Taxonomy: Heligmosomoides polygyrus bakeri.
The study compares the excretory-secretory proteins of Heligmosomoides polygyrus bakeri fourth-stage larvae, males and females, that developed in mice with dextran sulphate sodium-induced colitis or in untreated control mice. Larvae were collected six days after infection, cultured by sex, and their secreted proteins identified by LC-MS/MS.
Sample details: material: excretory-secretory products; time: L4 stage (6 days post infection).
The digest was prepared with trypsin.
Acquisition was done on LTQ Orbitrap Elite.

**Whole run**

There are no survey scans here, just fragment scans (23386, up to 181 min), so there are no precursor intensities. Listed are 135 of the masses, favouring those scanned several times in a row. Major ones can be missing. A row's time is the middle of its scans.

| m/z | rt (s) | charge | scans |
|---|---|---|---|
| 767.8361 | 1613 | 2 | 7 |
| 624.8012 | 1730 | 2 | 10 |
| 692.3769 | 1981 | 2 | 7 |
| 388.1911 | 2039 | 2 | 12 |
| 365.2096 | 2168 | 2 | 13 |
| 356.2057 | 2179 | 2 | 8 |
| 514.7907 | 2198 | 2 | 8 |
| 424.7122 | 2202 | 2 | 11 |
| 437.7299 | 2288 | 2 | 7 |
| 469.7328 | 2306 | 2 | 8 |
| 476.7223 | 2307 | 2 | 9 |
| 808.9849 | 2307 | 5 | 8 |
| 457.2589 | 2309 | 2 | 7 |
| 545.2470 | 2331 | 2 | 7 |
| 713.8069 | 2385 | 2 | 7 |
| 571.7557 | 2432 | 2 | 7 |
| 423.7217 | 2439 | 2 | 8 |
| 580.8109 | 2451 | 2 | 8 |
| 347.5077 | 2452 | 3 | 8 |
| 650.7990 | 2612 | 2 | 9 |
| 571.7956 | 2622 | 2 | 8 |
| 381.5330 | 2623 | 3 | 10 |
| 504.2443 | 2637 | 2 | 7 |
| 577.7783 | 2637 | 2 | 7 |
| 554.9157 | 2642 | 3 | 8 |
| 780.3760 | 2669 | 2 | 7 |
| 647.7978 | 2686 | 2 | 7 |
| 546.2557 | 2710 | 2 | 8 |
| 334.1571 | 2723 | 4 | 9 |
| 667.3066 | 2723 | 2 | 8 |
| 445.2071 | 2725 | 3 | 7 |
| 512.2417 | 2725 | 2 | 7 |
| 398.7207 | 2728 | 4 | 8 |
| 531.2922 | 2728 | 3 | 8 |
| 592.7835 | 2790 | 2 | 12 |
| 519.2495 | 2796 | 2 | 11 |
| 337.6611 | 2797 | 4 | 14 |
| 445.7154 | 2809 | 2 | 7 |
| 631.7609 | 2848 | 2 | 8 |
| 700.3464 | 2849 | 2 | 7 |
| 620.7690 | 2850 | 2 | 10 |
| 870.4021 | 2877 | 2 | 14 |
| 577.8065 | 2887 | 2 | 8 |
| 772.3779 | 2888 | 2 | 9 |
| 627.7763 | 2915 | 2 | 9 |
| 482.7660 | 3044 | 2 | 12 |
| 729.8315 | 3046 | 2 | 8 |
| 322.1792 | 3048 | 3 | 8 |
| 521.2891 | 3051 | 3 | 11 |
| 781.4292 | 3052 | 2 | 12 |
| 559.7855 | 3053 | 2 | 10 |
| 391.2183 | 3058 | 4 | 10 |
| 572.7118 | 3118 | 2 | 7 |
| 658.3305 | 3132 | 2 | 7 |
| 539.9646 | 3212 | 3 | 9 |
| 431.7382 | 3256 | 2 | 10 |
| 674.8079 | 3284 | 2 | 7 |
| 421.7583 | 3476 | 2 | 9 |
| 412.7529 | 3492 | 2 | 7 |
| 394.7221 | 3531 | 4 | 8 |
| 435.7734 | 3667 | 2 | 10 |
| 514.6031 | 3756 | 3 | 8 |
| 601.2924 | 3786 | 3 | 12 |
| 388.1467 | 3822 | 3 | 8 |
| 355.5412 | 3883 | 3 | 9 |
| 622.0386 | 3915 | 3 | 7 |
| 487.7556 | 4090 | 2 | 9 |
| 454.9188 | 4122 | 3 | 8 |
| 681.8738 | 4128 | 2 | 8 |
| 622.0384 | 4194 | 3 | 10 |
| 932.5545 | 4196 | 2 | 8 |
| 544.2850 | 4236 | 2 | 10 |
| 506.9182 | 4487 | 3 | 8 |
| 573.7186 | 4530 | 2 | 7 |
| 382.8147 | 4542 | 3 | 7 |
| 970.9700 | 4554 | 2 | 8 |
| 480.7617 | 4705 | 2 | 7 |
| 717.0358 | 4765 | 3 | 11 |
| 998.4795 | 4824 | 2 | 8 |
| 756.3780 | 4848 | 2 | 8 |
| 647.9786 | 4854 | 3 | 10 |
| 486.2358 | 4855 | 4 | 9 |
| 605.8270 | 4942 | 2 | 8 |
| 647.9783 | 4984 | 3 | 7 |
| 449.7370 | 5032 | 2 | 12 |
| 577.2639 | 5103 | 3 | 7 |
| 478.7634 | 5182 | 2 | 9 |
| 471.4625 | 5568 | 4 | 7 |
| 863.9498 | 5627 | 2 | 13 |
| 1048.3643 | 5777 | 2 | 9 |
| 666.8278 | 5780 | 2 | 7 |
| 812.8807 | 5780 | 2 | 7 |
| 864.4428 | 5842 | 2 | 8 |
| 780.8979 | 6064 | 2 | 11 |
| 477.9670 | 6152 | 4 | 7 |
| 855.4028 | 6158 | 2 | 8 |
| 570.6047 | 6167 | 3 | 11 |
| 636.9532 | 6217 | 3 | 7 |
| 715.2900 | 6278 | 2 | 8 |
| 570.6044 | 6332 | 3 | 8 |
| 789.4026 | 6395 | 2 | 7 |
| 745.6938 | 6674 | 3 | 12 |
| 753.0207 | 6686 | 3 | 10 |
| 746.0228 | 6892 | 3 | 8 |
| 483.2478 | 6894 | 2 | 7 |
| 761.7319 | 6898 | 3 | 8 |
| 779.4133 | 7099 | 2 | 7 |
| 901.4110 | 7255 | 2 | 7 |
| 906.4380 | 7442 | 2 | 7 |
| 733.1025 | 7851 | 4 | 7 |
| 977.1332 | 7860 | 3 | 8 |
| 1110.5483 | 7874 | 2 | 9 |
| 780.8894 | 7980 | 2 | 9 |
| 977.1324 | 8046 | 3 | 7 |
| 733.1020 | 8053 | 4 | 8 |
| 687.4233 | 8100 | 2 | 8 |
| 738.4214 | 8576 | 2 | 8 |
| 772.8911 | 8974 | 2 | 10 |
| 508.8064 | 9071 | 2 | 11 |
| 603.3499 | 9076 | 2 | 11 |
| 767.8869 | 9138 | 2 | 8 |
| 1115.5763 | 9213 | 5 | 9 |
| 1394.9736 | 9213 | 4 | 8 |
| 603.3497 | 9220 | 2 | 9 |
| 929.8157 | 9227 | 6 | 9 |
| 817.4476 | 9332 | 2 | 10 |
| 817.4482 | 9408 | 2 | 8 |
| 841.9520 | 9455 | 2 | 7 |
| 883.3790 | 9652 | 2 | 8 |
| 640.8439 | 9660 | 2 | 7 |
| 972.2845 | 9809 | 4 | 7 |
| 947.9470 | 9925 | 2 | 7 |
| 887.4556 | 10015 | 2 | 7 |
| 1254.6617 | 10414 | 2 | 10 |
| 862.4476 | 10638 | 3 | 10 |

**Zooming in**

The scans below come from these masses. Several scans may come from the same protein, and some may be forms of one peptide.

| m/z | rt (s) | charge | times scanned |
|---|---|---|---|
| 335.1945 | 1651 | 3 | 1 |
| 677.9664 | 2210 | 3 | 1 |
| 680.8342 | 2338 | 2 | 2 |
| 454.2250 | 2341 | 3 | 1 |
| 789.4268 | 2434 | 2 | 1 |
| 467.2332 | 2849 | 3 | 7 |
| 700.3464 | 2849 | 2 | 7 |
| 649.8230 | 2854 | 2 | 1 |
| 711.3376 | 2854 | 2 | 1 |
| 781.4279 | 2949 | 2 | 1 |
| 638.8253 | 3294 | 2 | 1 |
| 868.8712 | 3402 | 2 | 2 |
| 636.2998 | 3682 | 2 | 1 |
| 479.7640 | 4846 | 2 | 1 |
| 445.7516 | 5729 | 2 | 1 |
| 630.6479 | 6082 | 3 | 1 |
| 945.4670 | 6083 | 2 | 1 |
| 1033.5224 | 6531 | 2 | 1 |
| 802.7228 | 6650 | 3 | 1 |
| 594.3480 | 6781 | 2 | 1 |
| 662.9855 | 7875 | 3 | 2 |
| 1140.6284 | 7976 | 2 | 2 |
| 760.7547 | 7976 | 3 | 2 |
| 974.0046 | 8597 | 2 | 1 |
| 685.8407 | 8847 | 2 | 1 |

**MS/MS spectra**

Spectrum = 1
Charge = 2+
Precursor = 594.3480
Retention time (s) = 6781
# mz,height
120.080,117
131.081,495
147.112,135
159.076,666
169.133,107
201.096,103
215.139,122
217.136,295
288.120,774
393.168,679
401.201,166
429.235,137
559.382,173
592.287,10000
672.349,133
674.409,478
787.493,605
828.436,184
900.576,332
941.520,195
Leading candidate: SAELLDSLIVK
Confidence in the match: 99%
Other contenders: none found
Labelled peaks:
m/z 131.08: a2
m/z 147.11: y1
m/z 159.08: b2
m/z 288.12: b3
m/z 401.20: b4
m/z 429.24: internal LLDS
m/z 559.38: y5
m/z 674.41: y6
m/z 787.49: y7
m/z 900.58: y8

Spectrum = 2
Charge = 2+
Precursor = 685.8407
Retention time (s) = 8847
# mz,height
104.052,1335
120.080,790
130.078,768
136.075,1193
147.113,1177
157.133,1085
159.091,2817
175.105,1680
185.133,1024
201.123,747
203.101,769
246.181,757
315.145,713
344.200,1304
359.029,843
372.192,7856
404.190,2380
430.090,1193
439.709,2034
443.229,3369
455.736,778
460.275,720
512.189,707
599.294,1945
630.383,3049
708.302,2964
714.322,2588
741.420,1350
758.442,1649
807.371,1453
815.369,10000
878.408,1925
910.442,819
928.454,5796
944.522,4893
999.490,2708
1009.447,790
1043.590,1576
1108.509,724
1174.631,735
Leading candidate: (pyro)-QFLALTDNFYR
Confidence in the match: 99%
Other contenders: none found
Labelled peaks:
m/z 120.08: imm. F
m/z 136.08: imm. Y
m/z 344.20: a3
m/z 372.19: b3
m/z 443.23: b4
m/z 599.29: y4
m/z 714.32: y5
m/z 815.37: y6
m/z 910.44: y7-H2O
m/z 928.45: y7
m/z 999.49: y8

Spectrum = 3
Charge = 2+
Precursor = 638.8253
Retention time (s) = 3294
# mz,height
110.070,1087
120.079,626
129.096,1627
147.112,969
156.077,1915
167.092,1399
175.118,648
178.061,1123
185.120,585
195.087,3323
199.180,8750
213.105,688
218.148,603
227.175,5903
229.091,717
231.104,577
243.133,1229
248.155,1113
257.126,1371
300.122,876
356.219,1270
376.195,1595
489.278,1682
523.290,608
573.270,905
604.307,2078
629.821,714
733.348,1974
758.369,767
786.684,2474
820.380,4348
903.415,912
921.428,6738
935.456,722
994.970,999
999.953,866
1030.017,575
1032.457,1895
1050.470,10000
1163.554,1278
Leading candidate: LLETSEDLSNR
Confidence in the match: 99%
Other contenders: none found
Labelled peaks:
m/z 175.12: y1
m/z 199.18: a2
m/z 227.18: b2
m/z 243.13: internal LE
m/z 356.22: b3
m/z 376.20: y3
m/z 489.28: y4
m/z 573.27: y10-H2O++
m/z 604.31: y5
m/z 629.82: prec-H2O++
m/z 733.35: y6
m/z 820.38: y7
m/z 903.42: y8-H2O
m/z 921.43: y8
m/z 1032.46: y9-H2O
m/z 1050.47: y9
m/z 1163.55: y10

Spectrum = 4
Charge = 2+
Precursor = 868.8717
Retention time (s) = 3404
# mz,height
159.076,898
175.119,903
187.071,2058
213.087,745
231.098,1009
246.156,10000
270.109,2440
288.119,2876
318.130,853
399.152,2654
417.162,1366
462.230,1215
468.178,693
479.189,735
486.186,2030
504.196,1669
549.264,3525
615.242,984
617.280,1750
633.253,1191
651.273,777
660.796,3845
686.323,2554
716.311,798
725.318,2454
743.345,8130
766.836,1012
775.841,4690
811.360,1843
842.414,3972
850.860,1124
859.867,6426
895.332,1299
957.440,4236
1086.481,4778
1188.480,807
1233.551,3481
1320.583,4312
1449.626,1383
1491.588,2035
Leading candidate: DATESFEDVGHSTDAR
Confidence in the match: 99%
Other contenders: none found
Labelled peaks:
m/z 159.08: a2
m/z 175.12: y1
m/z 187.07: b2
m/z 213.09: internal TE-H2O
m/z 231.10: internal TE
m/z 246.16: y2
m/z 270.11: b3-H2O
m/z 288.12: b3
m/z 318.13: internal TES
m/z 399.15: b4-H2O
m/z 417.16: b4
m/z 462.23: y4
m/z 486.19: b5-H2O
m/z 504.20: b5
m/z 549.26: y5
m/z 617.28: y11++
m/z 633.25: b6-H2O
m/z 660.80: y12++
m/z 686.32: y6
m/z 716.31: y13-H2O++
m/z 725.32: y13++
m/z 743.35: y7
m/z 766.84: y14-H2O++
m/z 775.84: y14++
m/z 811.36: y15++
m/z 842.41: y8
m/z 859.87: prec-H2O++
m/z 895.33: b8
m/z 957.44: y9
m/z 1086.48: y10
m/z 1188.48: b11
m/z 1233.55: y11
m/z 1320.58: y12
m/z 1449.63: y13
m/z 1491.59: b14

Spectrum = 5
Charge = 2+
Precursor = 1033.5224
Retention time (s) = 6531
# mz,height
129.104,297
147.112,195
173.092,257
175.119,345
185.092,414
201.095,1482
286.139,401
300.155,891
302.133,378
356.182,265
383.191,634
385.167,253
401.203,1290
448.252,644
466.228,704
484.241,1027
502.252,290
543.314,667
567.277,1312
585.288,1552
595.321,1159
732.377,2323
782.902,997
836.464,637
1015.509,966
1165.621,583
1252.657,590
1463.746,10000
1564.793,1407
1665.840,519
Leading candidate: AEVTTTPNSSELQIFSSVR
Confidence in the match: 99%
Other contenders: none found
Labelled peaks:
m/z 173.09: a2
m/z 175.12: y1
m/z 300.16: b3
m/z 383.19: b4-H2O
m/z 401.20: b4
m/z 448.25: y4
m/z 484.24: b5-H2O
m/z 502.25: b5
m/z 585.29: b6-H2O
m/z 595.32: y5
m/z 732.38: y13++
m/z 782.90: y14++
m/z 836.46: y7
m/z 1165.62: y10
m/z 1252.66: y11
m/z 1463.75: y13
m/z 1564.79: y14
m/z 1665.84: y15

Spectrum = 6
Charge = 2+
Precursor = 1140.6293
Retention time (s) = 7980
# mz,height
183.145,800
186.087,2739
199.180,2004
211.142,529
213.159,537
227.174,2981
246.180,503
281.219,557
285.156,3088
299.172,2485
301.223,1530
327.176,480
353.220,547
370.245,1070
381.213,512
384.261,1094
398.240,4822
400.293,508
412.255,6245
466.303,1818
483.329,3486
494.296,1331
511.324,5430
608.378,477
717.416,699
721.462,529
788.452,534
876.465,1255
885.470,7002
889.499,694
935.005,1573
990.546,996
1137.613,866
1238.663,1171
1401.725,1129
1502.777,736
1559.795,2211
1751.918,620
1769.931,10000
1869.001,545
Leading candidate: LIGQVPIGTYTFTTATQEIVK
Confidence in the match: 99%
Other contenders: none found
Labelled peaks:
m/z 186.09: internal GQ
m/z 199.18: a2
m/z 211.14: internal PI
m/z 213.16: internal IV
m/z 227.17: b2
m/z 246.18: y2
m/z 285.16: internal GQV
m/z 299.17: internal IGQ
m/z 384.26: a4
m/z 398.24: internal IGQV
m/z 412.26: b4
m/z 483.33: a5
m/z 494.30: b5-NH3
m/z 511.32: b5
m/z 608.38: b6
m/z 717.42: y6
m/z 721.46: b7
m/z 788.45: y7
m/z 876.47: y16-H2O++
m/z 885.47: y16++
m/z 889.50: y8
m/z 935.01: y17++
m/z 990.55: y9
m/z 1137.61: y10
m/z 1238.66: y11
m/z 1401.73: y12
m/z 1502.78: y13
m/z 1559.80: y14
m/z 1751.92: y16-H2O
m/z 1769.93: y16
m/z 1869.00: y17

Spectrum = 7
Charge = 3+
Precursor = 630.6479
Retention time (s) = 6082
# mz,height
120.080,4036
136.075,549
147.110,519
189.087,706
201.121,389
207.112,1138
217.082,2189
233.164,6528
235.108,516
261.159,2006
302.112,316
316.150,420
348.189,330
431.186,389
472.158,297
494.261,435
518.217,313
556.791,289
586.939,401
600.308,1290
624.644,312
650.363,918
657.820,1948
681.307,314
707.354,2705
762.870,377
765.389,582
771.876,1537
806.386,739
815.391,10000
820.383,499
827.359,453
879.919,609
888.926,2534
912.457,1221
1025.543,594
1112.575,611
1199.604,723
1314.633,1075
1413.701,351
Leading candidate: LFSEVDSSLFDRPSYK
Confidence in the match: 99%
Other contenders: none found
Labelled peaks:
m/z 120.08: imm. F
m/z 136.08: imm. Y
m/z 189.09: internal SE-CO
m/z 201.12: internal SL
m/z 207.11: internal FS-CO
m/z 217.08: internal SE
m/z 233.16: a2
m/z 235.11: internal FS
m/z 261.16: b2
m/z 316.15: internal SEV
m/z 348.19: b3
m/z 494.26: y4
m/z 556.79: y9++
m/z 600.31: y10++
m/z 624.64: prec-H2O+++
m/z 650.36: y5
m/z 657.82: y11++
m/z 707.35: y12++
m/z 762.87: y13-H2O++
m/z 765.39: y6
m/z 771.88: y13++
m/z 806.39: y14-H2O++
m/z 815.39: y14++
m/z 879.92: y15-H2O++
m/z 888.93: y15++
m/z 912.46: y7
m/z 1025.54: y8
m/z 1112.58: y9
m/z 1199.60: y10
m/z 1314.63: y11
m/z 1413.70: y12

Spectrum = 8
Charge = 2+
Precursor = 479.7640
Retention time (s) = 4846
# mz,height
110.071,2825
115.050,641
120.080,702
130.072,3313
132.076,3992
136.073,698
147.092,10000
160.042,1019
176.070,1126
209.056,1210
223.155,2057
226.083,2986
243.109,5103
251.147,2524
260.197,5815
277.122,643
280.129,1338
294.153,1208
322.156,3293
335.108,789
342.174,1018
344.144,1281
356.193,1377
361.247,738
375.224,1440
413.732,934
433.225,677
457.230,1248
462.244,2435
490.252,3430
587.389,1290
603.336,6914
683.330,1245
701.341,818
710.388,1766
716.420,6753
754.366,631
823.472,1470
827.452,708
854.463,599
Leading candidate: NQLLDDLK
Confidence in the match: 99%
Other contenders: none found
Labelled peaks:
m/z 226.08: b2-NH3
m/z 243.11: b2
m/z 260.20: y2
m/z 344.14: internal LDD
m/z 356.19: b3
m/z 375.22: y3
m/z 457.23: internal LLDD
m/z 490.25: y4
m/z 603.34: y5
m/z 716.42: y6
m/z 827.45: y7-NH3

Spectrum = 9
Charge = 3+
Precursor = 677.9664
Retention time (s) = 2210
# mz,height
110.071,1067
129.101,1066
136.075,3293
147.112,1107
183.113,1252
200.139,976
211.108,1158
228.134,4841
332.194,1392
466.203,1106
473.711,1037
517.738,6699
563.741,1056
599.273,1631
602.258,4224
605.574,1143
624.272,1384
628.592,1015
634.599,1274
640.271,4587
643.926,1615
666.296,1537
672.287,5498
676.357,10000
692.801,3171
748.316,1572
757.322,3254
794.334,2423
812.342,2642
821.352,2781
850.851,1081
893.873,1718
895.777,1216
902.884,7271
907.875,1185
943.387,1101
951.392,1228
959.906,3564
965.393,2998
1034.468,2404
Leading candidate: LNYQEHTNTHDMTDNAK
Confidence in the match: 99%
Other contenders: none found
Labelled peaks:
m/z 110.07: imm. H
m/z 129.10: y1-H2O
m/z 136.08: imm. Y
m/z 147.11: y1
m/z 200.14: a2
m/z 211.11: b2-NH3
m/z 228.13: b2
m/z 332.19: y3
m/z 466.20: y8++
m/z 602.26: y15+++
m/z 624.27: y11++
m/z 640.27: y16+++
m/z 672.29: prec-NH3+++
m/z 692.80: y12++
m/z 748.32: y13-H2O++
m/z 757.32: y13++
m/z 794.33: y7
m/z 812.34: y14-H2O++
m/z 821.35: y14++
m/z 850.85: b14++
m/z 893.87: y15-H2O++
m/z 902.88: y15++
m/z 907.88: b15++
m/z 943.39: b16++
m/z 951.39: y16-NH3++
m/z 959.91: y16++

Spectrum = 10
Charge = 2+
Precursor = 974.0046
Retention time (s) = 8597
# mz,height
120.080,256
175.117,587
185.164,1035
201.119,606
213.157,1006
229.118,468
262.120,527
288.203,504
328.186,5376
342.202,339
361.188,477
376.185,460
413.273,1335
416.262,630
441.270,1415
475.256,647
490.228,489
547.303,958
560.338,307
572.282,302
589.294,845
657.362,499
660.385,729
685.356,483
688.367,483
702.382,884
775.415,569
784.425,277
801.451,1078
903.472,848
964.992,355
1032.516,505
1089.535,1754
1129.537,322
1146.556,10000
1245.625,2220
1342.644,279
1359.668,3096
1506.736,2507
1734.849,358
Leading candidate: VIDIFNVGGEQDIMQLR
Confidence in the match: 99%
Other contenders: none found
Labelled peaks:
m/z 120.08: imm. F
m/z 175.12: y1
m/z 185.16: a2
m/z 213.16: b2
m/z 229.12: internal ID
m/z 262.12: internal FN
m/z 288.20: y2
m/z 328.19: b3
m/z 342.20: internal IDI
m/z 361.19: internal FNV
m/z 376.19: internal DIF
m/z 413.27: a4
m/z 416.26: y3
m/z 441.27: b4
m/z 490.23: internal DIFN
m/z 547.30: y4
m/z 660.39: y5
m/z 685.36: b6-NH3
m/z 702.38: b6
m/z 775.42: y6
m/z 784.43: b7-NH3
m/z 801.45: b7
m/z 903.47: y7
m/z 964.99: prec-H2O++
m/z 1032.52: y8
m/z 1089.54: y9
m/z 1129.54: y10-NH3
m/z 1146.56: y10
m/z 1245.63: y11
m/z 1342.64: y12-NH3
m/z 1359.67: y12
m/z 1506.74: y13
m/z 1734.85: y15

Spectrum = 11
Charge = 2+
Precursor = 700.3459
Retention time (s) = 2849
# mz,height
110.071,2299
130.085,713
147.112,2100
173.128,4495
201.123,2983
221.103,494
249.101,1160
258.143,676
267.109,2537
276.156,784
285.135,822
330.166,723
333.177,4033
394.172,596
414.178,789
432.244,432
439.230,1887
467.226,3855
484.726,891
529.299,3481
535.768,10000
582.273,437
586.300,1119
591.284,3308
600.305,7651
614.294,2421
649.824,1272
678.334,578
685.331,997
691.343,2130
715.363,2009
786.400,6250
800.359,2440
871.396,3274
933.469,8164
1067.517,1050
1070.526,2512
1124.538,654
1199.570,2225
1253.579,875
Leading candidate: TVEHFADAPVGEK
Confidence in the match: 99%
Other contenders: none found
Labelled peaks:
m/z 110.07: imm. H
m/z 130.09: y1-NH3
m/z 147.11: y1
m/z 173.13: a2
m/z 201.12: b2
m/z 258.14: y2-H2O
m/z 267.11: internal EH
m/z 276.16: y2
m/z 285.14: internal HF
m/z 330.17: b3
m/z 333.18: y3
m/z 414.18: internal EHF
m/z 432.24: y4
m/z 439.23: a4
m/z 467.23: b4
m/z 484.73: b9++
m/z 529.30: y5
m/z 535.77: y10++
m/z 586.30: a5
m/z 591.28: y11-H2O++
m/z 614.29: b5
m/z 649.82: y12++
m/z 685.33: b6
m/z 691.34: prec-H2O++
m/z 715.36: y7
m/z 786.40: y8
m/z 800.36: b7
m/z 871.40: b8
m/z 933.47: y9
m/z 1067.52: b10
m/z 1070.53: y10
m/z 1124.54: b11
m/z 1199.57: y11
m/z 1253.58: b12

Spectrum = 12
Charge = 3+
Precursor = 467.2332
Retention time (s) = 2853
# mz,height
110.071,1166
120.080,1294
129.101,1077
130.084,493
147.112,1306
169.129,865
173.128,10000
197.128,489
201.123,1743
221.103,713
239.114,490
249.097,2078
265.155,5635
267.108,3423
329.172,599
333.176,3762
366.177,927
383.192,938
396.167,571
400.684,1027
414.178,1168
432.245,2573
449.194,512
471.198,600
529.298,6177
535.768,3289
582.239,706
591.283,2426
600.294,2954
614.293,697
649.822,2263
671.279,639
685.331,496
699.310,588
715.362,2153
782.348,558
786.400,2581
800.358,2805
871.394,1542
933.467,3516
Same neutral mass as scan 11, in a different charge state and at about the same time. Recurring here: scan 11's y3, y4, y5, y7, y8, y9, y10++ and y12++.
Leading candidate: TVEHFADAPVGEK
Confidence in the match: 99%
Other contenders: none found
Labelled peaks:
m/z 110.07: imm. H
m/z 120.08: imm. F
m/z 129.10: y1-H2O
m/z 130.08: y1-NH3
m/z 147.11: y1
m/z 173.13: a2
m/z 197.13: internal PV
m/z 201.12: b2
m/z 239.11: internal EH-CO
m/z 249.10: internal EH-H2O
m/z 265.16: y5++
m/z 267.11: internal EH
m/z 333.18: y3
m/z 366.18: internal VEH
m/z 383.19: internal DAPV
m/z 396.17: internal EHF-H2O
m/z 400.68: b7++
m/z 414.18: internal EHF
m/z 432.25: y4
m/z 471.20: internal HFAD
m/z 529.30: y5
m/z 535.77: y10++
m/z 591.28: y11-H2O++
m/z 600.29: y11++
m/z 614.29: b5
m/z 649.82: y12++
m/z 685.33: b6
m/z 715.36: y7
m/z 782.35: b7-H2O
m/z 786.40: y8
m/z 800.36: b7
m/z 871.39: b8
m/z 933.47: y9

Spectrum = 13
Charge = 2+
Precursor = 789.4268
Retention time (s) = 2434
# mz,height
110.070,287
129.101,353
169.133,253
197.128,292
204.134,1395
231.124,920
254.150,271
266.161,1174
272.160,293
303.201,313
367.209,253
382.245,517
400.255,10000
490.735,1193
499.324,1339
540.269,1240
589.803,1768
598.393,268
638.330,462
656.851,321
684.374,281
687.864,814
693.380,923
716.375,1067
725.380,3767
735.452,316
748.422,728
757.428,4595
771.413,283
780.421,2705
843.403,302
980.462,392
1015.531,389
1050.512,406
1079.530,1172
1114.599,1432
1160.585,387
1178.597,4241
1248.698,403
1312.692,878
Leading candidate: KHTM(ox)ESLHVVPVGK
Confidence in the match: 75%
Other contenders: anything else (prob. 25%)
Labelled peaks:
m/z 110.07: imm. H
m/z 129.10: y1-H2O
m/z 169.13: internal VP-CO
m/z 197.13: internal VP
m/z 204.13: y2
m/z 254.15: internal PVG
m/z 266.16: b2
m/z 303.20: y3
m/z 367.21: b3
m/z 382.25: y4-H2O
m/z 400.26: y4
m/z 490.74: b8++
m/z 499.32: y5
m/z 540.27: b9++
m/z 589.80: b10++
m/z 598.39: y6
m/z 638.33: b11++
m/z 656.85: y12++
m/z 687.86: b12++
m/z 693.38: y13-CH4SO++
m/z 716.38: b13++
m/z 725.38: y13++
m/z 735.45: y7
m/z 757.43: prec-CH4SO++
m/z 780.42: prec-H2O++
m/z 843.40: b7
m/z 980.46: b8
m/z 1015.53: b9-CH4SO
m/z 1079.53: b9
m/z 1114.60: b10-CH4SO
m/z 1160.59: b10-H2O
m/z 1178.60: b10
m/z 1248.70: y12-CH4SO
m/z 1312.69: y12

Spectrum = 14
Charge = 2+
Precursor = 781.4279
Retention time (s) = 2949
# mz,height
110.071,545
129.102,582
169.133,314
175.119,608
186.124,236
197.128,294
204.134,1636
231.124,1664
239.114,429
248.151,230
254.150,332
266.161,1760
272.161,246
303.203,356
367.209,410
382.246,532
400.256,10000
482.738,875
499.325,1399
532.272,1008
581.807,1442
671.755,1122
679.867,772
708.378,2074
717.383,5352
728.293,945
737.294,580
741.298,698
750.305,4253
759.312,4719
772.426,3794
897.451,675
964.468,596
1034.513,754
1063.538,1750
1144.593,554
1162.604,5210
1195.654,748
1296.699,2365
Leading candidate: KHTMESLHVVPVGK
Confidence in the match: 75%
Other contenders: anything else (prob. 25%)
Labelled peaks:
m/z 110.07: imm. H
m/z 129.10: y1-H2O
m/z 169.13: internal VP-CO
m/z 186.12: y2-H2O
m/z 197.13: internal VP
m/z 204.13: y2
m/z 239.11: internal HT
m/z 248.15: b2-H2O
m/z 254.15: internal PVG
m/z 266.16: b2
m/z 303.20: y3
m/z 367.21: b3
m/z 382.25: y4-H2O
m/z 400.26: y4
m/z 482.74: b8++
m/z 499.33: y5
m/z 532.27: b9++
m/z 581.81: b10++
m/z 679.87: b12++
m/z 708.38: b13++
m/z 717.38: y13++
m/z 772.43: prec-H2O++
m/z 964.47: b8
m/z 1063.54: b9
m/z 1144.59: b10-H2O
m/z 1162.60: b10
m/z 1195.65: y11
m/z 1296.70: y12

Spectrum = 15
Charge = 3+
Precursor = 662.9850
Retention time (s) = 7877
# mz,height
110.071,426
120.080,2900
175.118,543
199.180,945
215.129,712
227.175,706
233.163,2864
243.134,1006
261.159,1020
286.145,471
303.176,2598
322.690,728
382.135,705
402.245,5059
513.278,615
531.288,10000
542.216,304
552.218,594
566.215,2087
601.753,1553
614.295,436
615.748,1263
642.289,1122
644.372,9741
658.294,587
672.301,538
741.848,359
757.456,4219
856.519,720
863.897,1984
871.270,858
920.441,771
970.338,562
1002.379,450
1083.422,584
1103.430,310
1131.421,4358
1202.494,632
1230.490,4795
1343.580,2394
Leading candidate: FLDEHPGGC(mmts)EVLLEVAGR
Confidence in the match: 99%
Other contenders: none found
Labelled peaks:
m/z 110.07: imm. H
m/z 120.08: imm. F
m/z 175.12: y1
m/z 199.18: internal LL-CO
m/z 227.18: internal LL
m/z 233.16: a2
m/z 243.13: internal LE
m/z 261.16: b2
m/z 303.18: y3
m/z 322.69: y6++
m/z 382.14: internal DEH
m/z 402.25: y4
m/z 513.28: y5-H2O
m/z 531.29: y5
m/z 566.22: b10++
m/z 614.30: a5
m/z 615.75: b11++
m/z 642.29: b5
m/z 644.37: y6
m/z 757.46: y7
m/z 856.52: y8
m/z 863.90: y16++
m/z 920.44: y17++
m/z 1002.38: b9
m/z 1103.43: a10
m/z 1131.42: b10
m/z 1202.49: a11
m/z 1230.49: b11
m/z 1343.58: b12

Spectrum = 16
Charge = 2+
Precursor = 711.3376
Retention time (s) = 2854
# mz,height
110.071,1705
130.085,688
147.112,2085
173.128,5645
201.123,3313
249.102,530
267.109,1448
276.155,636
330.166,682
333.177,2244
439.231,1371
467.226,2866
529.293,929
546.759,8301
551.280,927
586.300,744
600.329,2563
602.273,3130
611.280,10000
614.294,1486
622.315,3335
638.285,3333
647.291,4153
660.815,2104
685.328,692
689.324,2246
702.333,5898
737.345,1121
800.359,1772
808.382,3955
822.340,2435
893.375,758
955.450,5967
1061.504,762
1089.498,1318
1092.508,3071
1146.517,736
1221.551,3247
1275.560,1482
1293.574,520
Compared with scan 12, this peptide measures about 21.98 Da heavier. Shared peaks include scan 12's b2, b5, b6, y1, y3 and y5. Shifted by that mass: scan 12's b7 to 822.34, b8 to 893.38, y7 to 737.35, y8 to 808.38, y9 to 955.45.
Leading candidate: TVEHFADAPVGEK + a sodium ion in place of a proton (+21.982 Da) (site open)
Confidence in the match: 90%
Other contenders: none found
Labelled peaks:
m/z 110.07: imm. H
m/z 130.09: y1-NH3
m/z 147.11: y1
m/z 173.13: a2
m/z 201.12: b2
m/z 267.11: internal EH
m/z 276.16: y2
m/z 330.17: b3
m/z 333.18: y3
m/z 439.23: a4
m/z 467.23: b4
m/z 529.29: y5
m/z 546.76: y10++
m/z 586.30: a5
m/z 602.27: y11-H2O++
m/z 611.28: y11++
m/z 614.29: b5
m/z 638.29: b12++
m/z 660.82: y12++
m/z 685.33: b6
m/z 702.33: prec-H2O++
m/z 737.35: y7
m/z 808.38: y8
m/z 822.34: b7
m/z 893.38: b8
m/z 955.45: y9
m/z 1061.50: a10
m/z 1089.50: b10
m/z 1092.51: y10
m/z 1146.52: b11
m/z 1221.55: y11
m/z 1275.56: b12

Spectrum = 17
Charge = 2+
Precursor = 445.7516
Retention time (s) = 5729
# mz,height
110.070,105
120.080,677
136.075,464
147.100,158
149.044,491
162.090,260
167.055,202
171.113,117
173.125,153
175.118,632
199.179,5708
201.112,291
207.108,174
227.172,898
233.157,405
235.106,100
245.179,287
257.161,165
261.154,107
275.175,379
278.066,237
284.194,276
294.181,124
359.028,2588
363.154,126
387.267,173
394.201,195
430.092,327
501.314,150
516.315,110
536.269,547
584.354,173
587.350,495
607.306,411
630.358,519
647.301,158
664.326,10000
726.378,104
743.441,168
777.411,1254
Leading candidate: LIGAC(mmts)LVR
Confidence in the match: 99%
Other contenders: none found
Labelled peaks:
m/z 171.11: internal IG
m/z 175.12: y1
m/z 199.18: a2
m/z 227.17: b2
m/z 257.16: y2-NH3
m/z 284.19: b3
m/z 387.27: y3
m/z 536.27: y4
m/z 607.31: y5
m/z 647.30: y6-NH3
m/z 664.33: y6
m/z 777.41: y7

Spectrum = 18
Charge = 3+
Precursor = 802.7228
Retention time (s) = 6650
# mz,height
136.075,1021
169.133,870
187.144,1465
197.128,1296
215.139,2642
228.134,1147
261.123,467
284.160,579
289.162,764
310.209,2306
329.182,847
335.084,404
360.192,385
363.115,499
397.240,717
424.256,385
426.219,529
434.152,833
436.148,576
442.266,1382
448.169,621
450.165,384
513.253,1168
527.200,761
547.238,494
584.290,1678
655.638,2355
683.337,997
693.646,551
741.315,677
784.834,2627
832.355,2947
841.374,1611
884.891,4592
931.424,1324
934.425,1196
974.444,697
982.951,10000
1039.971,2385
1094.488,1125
Leading candidate: LTINPVSLSDSGQYVC(mmts)VASHGGR
Confidence in the match: 99%
Other contenders: none found
Labelled peaks:
m/z 136.08: imm. Y
m/z 187.14: a2
m/z 197.13: b2-H2O
m/z 215.14: b2
m/z 228.13: internal IN
m/z 284.16: internal PVS
m/z 289.16: y3
m/z 310.21: b3-H2O
m/z 329.18: internal TIN
m/z 424.26: b4-H2O
m/z 426.22: y4
m/z 442.27: b4
m/z 513.25: y5
m/z 584.29: y6
m/z 741.32: y14++
m/z 784.83: y15++
m/z 832.36: y8
m/z 841.37: y16++
m/z 884.89: y17++
m/z 931.42: y9
m/z 934.43: y18++
m/z 974.44: y19-NH3++
m/z 982.95: y19++
m/z 1039.97: y20++
m/z 1094.49: y10

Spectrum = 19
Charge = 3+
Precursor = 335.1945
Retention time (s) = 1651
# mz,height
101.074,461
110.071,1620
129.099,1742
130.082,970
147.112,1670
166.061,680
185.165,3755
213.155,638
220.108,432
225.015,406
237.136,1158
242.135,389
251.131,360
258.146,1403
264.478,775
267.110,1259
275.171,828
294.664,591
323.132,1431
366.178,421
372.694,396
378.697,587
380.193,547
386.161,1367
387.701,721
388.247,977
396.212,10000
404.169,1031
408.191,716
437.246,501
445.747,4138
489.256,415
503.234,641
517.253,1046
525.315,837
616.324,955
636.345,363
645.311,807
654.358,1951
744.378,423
Leading candidate: LVHEHIQK
Confidence in the match: 99%
Other contenders: none found
Labelled peaks:
m/z 110.07: imm. H
m/z 147.11: y1
m/z 185.17: a2
m/z 237.14: internal VH
m/z 258.15: y2-NH3
m/z 264.48: y6+++
m/z 267.11: internal HE
m/z 275.17: y2
m/z 366.18: internal VHE
m/z 380.19: internal EHI
m/z 387.70: y6-NH3++
m/z 396.21: y6++
m/z 404.17: internal HEH
m/z 445.75: y7++
m/z 503.23: internal VHEH
m/z 517.25: internal HEHI
m/z 525.32: y4
m/z 616.32: b5
m/z 636.35: y5-H2O
m/z 654.36: y5

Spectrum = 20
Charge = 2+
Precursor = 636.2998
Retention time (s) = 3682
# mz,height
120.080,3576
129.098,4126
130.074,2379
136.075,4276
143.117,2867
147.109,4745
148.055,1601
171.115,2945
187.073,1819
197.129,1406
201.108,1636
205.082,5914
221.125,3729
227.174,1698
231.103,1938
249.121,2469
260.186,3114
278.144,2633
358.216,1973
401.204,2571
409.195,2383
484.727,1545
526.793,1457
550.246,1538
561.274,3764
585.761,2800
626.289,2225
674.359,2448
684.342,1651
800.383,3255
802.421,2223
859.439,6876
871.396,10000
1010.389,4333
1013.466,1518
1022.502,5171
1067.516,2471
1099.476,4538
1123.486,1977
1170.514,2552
Compared with scan 11, the neutral mass is about 128.09 Da lighter. The peaks in common include that scan's b8, b9++ and b10. Shifted by that mass: that scan's y3 to 205.08 (y2 here), y5 to 401.20 (y4 here).
Leading candidate: TVEHFADAPVGE
Confidence in the match: 50%
Other contenders: anything else (prob. 50%)
Labelled peaks:
m/z 120.08: imm. F
m/z 187.07: y2-H2O
m/z 205.08: y2
m/z 401.20: y4
m/z 484.73: b9++
m/z 871.40: b8
m/z 1067.52: b10

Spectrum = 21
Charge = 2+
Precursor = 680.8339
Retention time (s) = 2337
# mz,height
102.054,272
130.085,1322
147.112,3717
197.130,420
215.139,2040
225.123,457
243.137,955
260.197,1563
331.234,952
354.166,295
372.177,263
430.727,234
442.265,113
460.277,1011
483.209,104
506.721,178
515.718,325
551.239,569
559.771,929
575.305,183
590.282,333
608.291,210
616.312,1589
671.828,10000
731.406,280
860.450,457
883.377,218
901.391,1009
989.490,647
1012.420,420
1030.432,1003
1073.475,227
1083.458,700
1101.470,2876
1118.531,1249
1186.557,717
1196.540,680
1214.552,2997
Leading candidate: ELEEERDEALK
Confidence in the match: 99%
Other contenders: none found
Labelled peaks:
m/z 102.05: a1
m/z 130.09: y1-NH3
m/z 147.11: y1
m/z 215.14: a2
m/z 225.12: b2-H2O
m/z 243.14: b2
m/z 260.20: y2
m/z 331.23: y3
m/z 354.17: b3-H2O
m/z 372.18: b3
m/z 430.73: y7++
m/z 442.27: y4-H2O
m/z 460.28: y4
m/z 483.21: b4-H2O
m/z 515.72: b8++
m/z 551.24: b9++
m/z 559.77: y9++
m/z 575.31: y5
m/z 616.31: y10++
m/z 671.83: prec-H2O++
m/z 731.41: y6
m/z 860.45: y7
m/z 883.38: b7-H2O
m/z 901.39: b7
m/z 989.49: y8
m/z 1012.42: b8-H2O
m/z 1030.43: b8
m/z 1073.48: a9
m/z 1083.46: b9-H2O
m/z 1101.47: b9
m/z 1118.53: y9
m/z 1186.56: a10
m/z 1196.54: b10-H2O
m/z 1214.55: b10

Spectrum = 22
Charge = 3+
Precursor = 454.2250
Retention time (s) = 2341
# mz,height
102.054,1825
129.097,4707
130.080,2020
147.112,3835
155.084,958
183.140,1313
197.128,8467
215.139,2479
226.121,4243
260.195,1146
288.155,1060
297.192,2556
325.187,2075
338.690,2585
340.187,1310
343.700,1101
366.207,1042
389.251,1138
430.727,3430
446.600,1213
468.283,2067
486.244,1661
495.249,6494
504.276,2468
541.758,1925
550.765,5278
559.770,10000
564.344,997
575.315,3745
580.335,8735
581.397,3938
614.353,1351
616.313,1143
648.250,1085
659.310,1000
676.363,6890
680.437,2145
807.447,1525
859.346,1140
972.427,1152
Same neutral mass as scan 21, at another charge and at about the same time. The peaks in common include that scan's y1, y2, y7++, y9++ and y10++.
Leading candidate: ELEEERDEALK
Confidence in the match: 99%
Other contenders: none found
Labelled peaks:
m/z 102.05: a1
m/z 147.11: y1
m/z 215.14: a2
m/z 260.20: y2
m/z 288.16: y5++
m/z 366.21: y6++
m/z 430.73: y7++
m/z 486.24: y8-H2O++
m/z 495.25: y8++
m/z 550.77: y9-H2O++
m/z 559.77: y9++
m/z 616.31: y10++

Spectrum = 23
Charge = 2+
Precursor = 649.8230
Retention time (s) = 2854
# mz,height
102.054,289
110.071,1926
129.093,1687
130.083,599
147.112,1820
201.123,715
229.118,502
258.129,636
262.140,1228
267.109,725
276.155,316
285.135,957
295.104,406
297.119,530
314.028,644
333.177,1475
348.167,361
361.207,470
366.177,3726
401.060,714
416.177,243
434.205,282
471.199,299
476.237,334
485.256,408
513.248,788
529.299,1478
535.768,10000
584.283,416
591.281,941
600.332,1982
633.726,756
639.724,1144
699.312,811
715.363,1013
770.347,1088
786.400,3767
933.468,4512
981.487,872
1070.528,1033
Against scan 11, this peptide measures about 101.05 Da lighter. The peaks in common include that scan's y2, y3, y5, y7, y8, y9, y10 and y10++. Moved by the same mass: that scan's b3 to 229.12 (b2 here), b4 to 366.18 (b3 here), b5 to 513.25 (b4 here), b6 to 584.28 (b5 here), b7 to 699.31 (b6 here).
Leading candidate: VEHFADAPVGEK
Confidence in the match: 99%
Other contenders: none found
Labelled peaks:
m/z 102.05: imm. E
m/z 110.07: imm. H
m/z 147.11: y1
m/z 201.12: a2
m/z 229.12: b2
m/z 267.11: internal EH
m/z 276.16: y2
m/z 285.14: internal HF
m/z 333.18: y3
m/z 348.17: b3-H2O
m/z 366.18: b3
m/z 434.21: b8++
m/z 471.20: internal HFAD
m/z 513.25: b4
m/z 529.30: y5
m/z 535.77: y10++
m/z 584.28: b5
m/z 591.28: y11-H2O++
m/z 600.33: y6
m/z 699.31: b6
m/z 715.36: y7
m/z 770.35: b7
m/z 786.40: y8
m/z 933.47: y9
m/z 1070.53: y10

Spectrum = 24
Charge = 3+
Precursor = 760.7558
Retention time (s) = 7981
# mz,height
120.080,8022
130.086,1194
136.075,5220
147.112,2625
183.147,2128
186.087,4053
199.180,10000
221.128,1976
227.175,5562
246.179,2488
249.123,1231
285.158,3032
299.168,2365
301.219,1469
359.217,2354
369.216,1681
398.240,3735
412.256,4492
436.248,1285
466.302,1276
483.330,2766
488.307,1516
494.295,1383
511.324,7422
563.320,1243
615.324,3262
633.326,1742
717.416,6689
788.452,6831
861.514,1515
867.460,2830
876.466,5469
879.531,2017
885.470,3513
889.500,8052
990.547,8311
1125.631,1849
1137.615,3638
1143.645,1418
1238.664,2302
Same neutral mass as scan 6, in a different charge state and at about the same time. Recurring here: that scan's y2, y6, y7, y8, y9, y10, y11 and y16++.
Leading candidate: LIGQVPIGTYTFTTATQEIVK
Confidence in the match: 99%
Other contenders: none found
Labelled peaks:
m/z 120.08: imm. F
m/z 130.09: y1-NH3
m/z 136.08: imm. Y
m/z 147.11: y1
m/z 186.09: internal GQ
m/z 199.18: a2
m/z 221.13: internal TF-CO
m/z 227.18: b2
m/z 246.18: y2
m/z 249.12: internal TF
m/z 285.16: internal GQV
m/z 369.22: internal PIGT
m/z 398.24: internal IGQV
m/z 412.26: b4
m/z 436.25: y8-H2O++
m/z 483.33: a5
m/z 488.31: y4
m/z 494.30: b5-NH3
m/z 511.32: b5
m/z 633.33: internal PIGTYT
m/z 717.42: y6
m/z 788.45: y7
m/z 861.51: b9-H2O
m/z 876.47: y16-H2O++
m/z 879.53: b9
m/z 885.47: y16++
m/z 889.50: y8
m/z 990.55: y9
m/z 1125.63: b11-H2O
m/z 1137.62: y10
m/z 1143.65: b11
m/z 1238.66: y11

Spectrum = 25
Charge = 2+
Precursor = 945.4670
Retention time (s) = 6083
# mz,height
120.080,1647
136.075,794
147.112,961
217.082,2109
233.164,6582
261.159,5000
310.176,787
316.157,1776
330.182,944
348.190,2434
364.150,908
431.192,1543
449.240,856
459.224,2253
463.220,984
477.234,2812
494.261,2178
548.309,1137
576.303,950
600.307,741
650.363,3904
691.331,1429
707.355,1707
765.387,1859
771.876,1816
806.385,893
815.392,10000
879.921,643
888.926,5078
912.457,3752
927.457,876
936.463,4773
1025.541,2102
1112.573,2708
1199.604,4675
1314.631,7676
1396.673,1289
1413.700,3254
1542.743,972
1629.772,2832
The same neutral mass as scan 7, at another charge and at about the same time. Shared peaks include that scan's y10, y10++, y11, y12, y12++, y13++, y14++ and y15++.
Leading candidate: LFSEVDSSLFDRPSYK
Confidence in the match: 99%
Other contenders: none found
Labelled peaks:
m/z 120.08: imm. F
m/z 136.08: imm. Y
m/z 147.11: y1
m/z 217.08: internal SE
m/z 233.16: a2
m/z 261.16: b2
m/z 310.18: y2
m/z 330.18: b3-H2O
m/z 348.19: b3
m/z 364.15: internal FSE
m/z 449.24: a4
m/z 459.22: b4-H2O
m/z 463.22: internal FSEV
m/z 477.23: b4
m/z 494.26: y4
m/z 548.31: a5
m/z 576.30: b5
m/z 600.31: y10++
m/z 650.36: y5
m/z 691.33: b6
m/z 707.36: y12++
m/z 765.39: y6
m/z 771.88: y13++
m/z 806.39: y14-H2O++
m/z 815.39: y14++
m/z 879.92: y15-H2O++
m/z 888.93: y15++
m/z 912.46: y7
m/z 936.46: prec-H2O++
m/z 1025.54: y8
m/z 1112.57: y9
m/z 1199.60: y10
m/z 1314.63: y11
m/z 1396.67: b12
m/z 1413.70: y12
m/z 1542.74: y13
m/z 1629.77: y14

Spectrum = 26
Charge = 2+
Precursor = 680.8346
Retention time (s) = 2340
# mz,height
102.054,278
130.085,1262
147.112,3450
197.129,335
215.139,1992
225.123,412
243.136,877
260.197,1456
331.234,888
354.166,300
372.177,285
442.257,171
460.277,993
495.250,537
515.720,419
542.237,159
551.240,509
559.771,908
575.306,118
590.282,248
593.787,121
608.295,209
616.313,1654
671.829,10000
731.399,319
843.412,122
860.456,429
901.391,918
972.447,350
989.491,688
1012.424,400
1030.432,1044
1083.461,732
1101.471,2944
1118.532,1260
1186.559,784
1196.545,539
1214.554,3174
The same precursor as scan 21 and at about the same time. The peaks in common include scan 21's y4, y5, y6, y7, y8, y9, y9++ and y10++.
Leading candidate: ELEEERDEALK
Confidence in the match: 99%
Other contenders: none found
Labelled peaks:
m/z 102.05: a1
m/z 130.09: y1-NH3
m/z 147.11: y1
m/z 215.14: a2
m/z 225.12: b2-H2O
m/z 243.14: b2
m/z 260.20: y2
m/z 331.23: y3
m/z 354.17: b3-H2O
m/z 372.18: b3
m/z 460.28: y4
m/z 495.25: y8++
m/z 515.72: b8++
m/z 542.24: b9-H2O++
m/z 551.24: b9++
m/z 559.77: y9++
m/z 575.31: y5
m/z 616.31: y10++
m/z 671.83: prec-H2O++
m/z 731.40: y6
m/z 860.46: y7
m/z 901.39: b7
m/z 989.49: y8
m/z 1012.42: b8-H2O
m/z 1030.43: b8
m/z 1083.46: b9-H2O
m/z 1101.47: b9
m/z 1118.53: y9
m/z 1186.56: a10
m/z 1196.55: b10-H2O
m/z 1214.55: b10

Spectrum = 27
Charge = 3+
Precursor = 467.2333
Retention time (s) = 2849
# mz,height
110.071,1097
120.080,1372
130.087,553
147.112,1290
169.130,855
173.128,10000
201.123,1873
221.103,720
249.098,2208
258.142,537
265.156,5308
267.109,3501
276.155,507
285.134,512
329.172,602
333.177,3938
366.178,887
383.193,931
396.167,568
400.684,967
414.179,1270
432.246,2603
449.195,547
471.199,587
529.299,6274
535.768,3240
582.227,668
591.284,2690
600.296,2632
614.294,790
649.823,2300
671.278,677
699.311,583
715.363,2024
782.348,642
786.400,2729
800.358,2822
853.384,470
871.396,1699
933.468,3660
Same precursor as scan 12 and at about the same time. The peaks in common include scan 12's y4, y5, y5++, y7, y8, y9, y10++ and y12++.
Leading candidate: TVEHFADAPVGEK
Confidence in the match: 99%
Other contenders: none found
Labelled peaks:
m/z 110.07: imm. H
m/z 120.08: imm. F
m/z 130.09: y1-NH3
m/z 147.11: y1
m/z 173.13: a2
m/z 201.12: b2
m/z 249.10: internal EH-H2O
m/z 258.14: y2-H2O
m/z 265.16: y5++
m/z 267.11: internal EH
m/z 276.16: y2
m/z 285.13: internal HF
m/z 333.18: y3
m/z 366.18: internal VEH
m/z 383.19: internal DAPV
m/z 396.17: internal EHF-H2O
m/z 400.68: b7++
m/z 414.18: internal EHF
m/z 432.25: y4
m/z 471.20: internal HFAD
m/z 529.30: y5
m/z 535.77: y10++
m/z 591.28: y11-H2O++
m/z 614.29: b5
m/z 649.82: y12++
m/z 715.36: y7
m/z 782.35: b7-H2O
m/z 786.40: y8
m/z 800.36: b7
m/z 853.38: b8-H2O
m/z 871.40: b8
m/z 933.47: y9

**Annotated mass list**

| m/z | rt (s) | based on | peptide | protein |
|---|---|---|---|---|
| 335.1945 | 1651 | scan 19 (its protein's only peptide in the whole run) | LVHEHIQK | Ig-like domain-containing protein (A0A3P7X260) (rests on one peptide) |
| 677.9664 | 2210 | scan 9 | LNYQEHTNTHDMTDNAK | Endoribonuclease (A0A183FVF8) |
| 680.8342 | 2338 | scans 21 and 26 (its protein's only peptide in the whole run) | ELEEERDEALK | Ldh_1_C domain-containing protein (A0A183G8Q9) (rests on one peptide) |
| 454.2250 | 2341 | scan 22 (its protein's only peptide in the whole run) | ELEEERDEALK | Ldh_1_C domain-containing protein (A0A183G8Q9) (rests on one peptide) |
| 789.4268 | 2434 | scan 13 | KHTM(ox)ESLHVVPVGK (uncertain) | - |
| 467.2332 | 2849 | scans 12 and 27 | TVEHFADAPVGEK | BZIP domain-containing protein (A0A183FNB5) |
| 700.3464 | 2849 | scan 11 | TVEHFADAPVGEK | BZIP domain-containing protein (A0A183FNB5) |
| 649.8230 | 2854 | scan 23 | VEHFADAPVGEK | BZIP domain-containing protein (A0A183FNB5) |
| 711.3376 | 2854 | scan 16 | TVEHFADAPVGEK + a sodium ion in place of a proton (+21.982 Da) (site open) | BZIP domain-containing protein (A0A183FNB5) |
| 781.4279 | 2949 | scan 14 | KHTMESLHVVPVGK (uncertain) | - |
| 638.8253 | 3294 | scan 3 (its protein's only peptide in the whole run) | LLETSEDLSNR | mannose-6-phosphate isomerase (A0A183GSX7) (rests on one peptide) |
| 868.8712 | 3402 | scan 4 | DATESFEDVGHSTDAR | Cytochrome b5 (A0A183F3V6) |
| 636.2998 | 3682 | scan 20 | TVEHFADAPVGE (uncertain) | BZIP domain-containing protein (A0A183FNB5), if the peptide is right |
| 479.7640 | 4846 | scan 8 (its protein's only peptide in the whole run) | NQLLDDLK | Sushi domain-containing protein (A0A183G7X1) (rests on one peptide) |
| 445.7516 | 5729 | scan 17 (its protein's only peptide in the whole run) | LIGAC(mmts)LVR | Probable prefoldin subunit 6 (A0A183GJR2) (rests on one peptide) |
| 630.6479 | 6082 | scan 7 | LFSEVDSSLFDRPSYK | Endoribonuclease (A0A183FVF8) |
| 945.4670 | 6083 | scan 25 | LFSEVDSSLFDRPSYK | Endoribonuclease (A0A183FVF8) |
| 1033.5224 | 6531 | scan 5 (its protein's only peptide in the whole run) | AEVTTTPNSSELQIFSSVR | non-specific serine/threonine protein kinase (A0A183FHX1) (rests on one peptide) |
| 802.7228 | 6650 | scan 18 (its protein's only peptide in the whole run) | LTINPVSLSDSGQYVC(mmts)VASHGGR | Ig-like domain-containing protein (A0A3P7ZFZ6) (rests on one peptide) |
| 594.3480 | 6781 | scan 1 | SAELLDSLIVK | Presequence protease, mitochondrial (A0A183FD85) |
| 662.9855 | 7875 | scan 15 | FLDEHPGGC(mmts)EVLLEVAGR | Cytochrome b5 (A0A183F3V6) |
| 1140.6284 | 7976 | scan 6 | LIGQVPIGTYTFTTATQEIVK | SCP domain-containing protein (A0A8L8K1G6) |
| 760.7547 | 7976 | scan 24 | LIGQVPIGTYTFTTATQEIVK | SCP domain-containing protein (A0A8L8K1G6) |
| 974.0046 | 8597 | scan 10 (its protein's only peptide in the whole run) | VIDIFNVGGEQDIMQLR | Metalloendopeptidase (A0A183GV64) (rests on one peptide) |
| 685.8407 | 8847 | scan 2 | (pyro)-QFLALTDNFYR | Endoribonuclease (A0A183FVF8) |

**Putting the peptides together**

- Scans 2, 7, 9 and 25: 3 peptides of Endoribonuclease (HPBE_LOCUS12292, A0A183FVF8). These scans cover residues 52-95 of its 181 residues.
- Scans 4 and 15: 2 peptides of Cytochrome b5 (HPBE_LOCUS849, A0A183F3V6). These scans cover residues 43-76 of its 126 residues.
- Scans 11, 12, 16, 23 and 27: 2 peptides of BZIP domain-containing protein (HPBE_LOCUS8975, A0A183FNB5). These scans cover residues 40-52 of its 129 residues. Scan 20 may belong here too.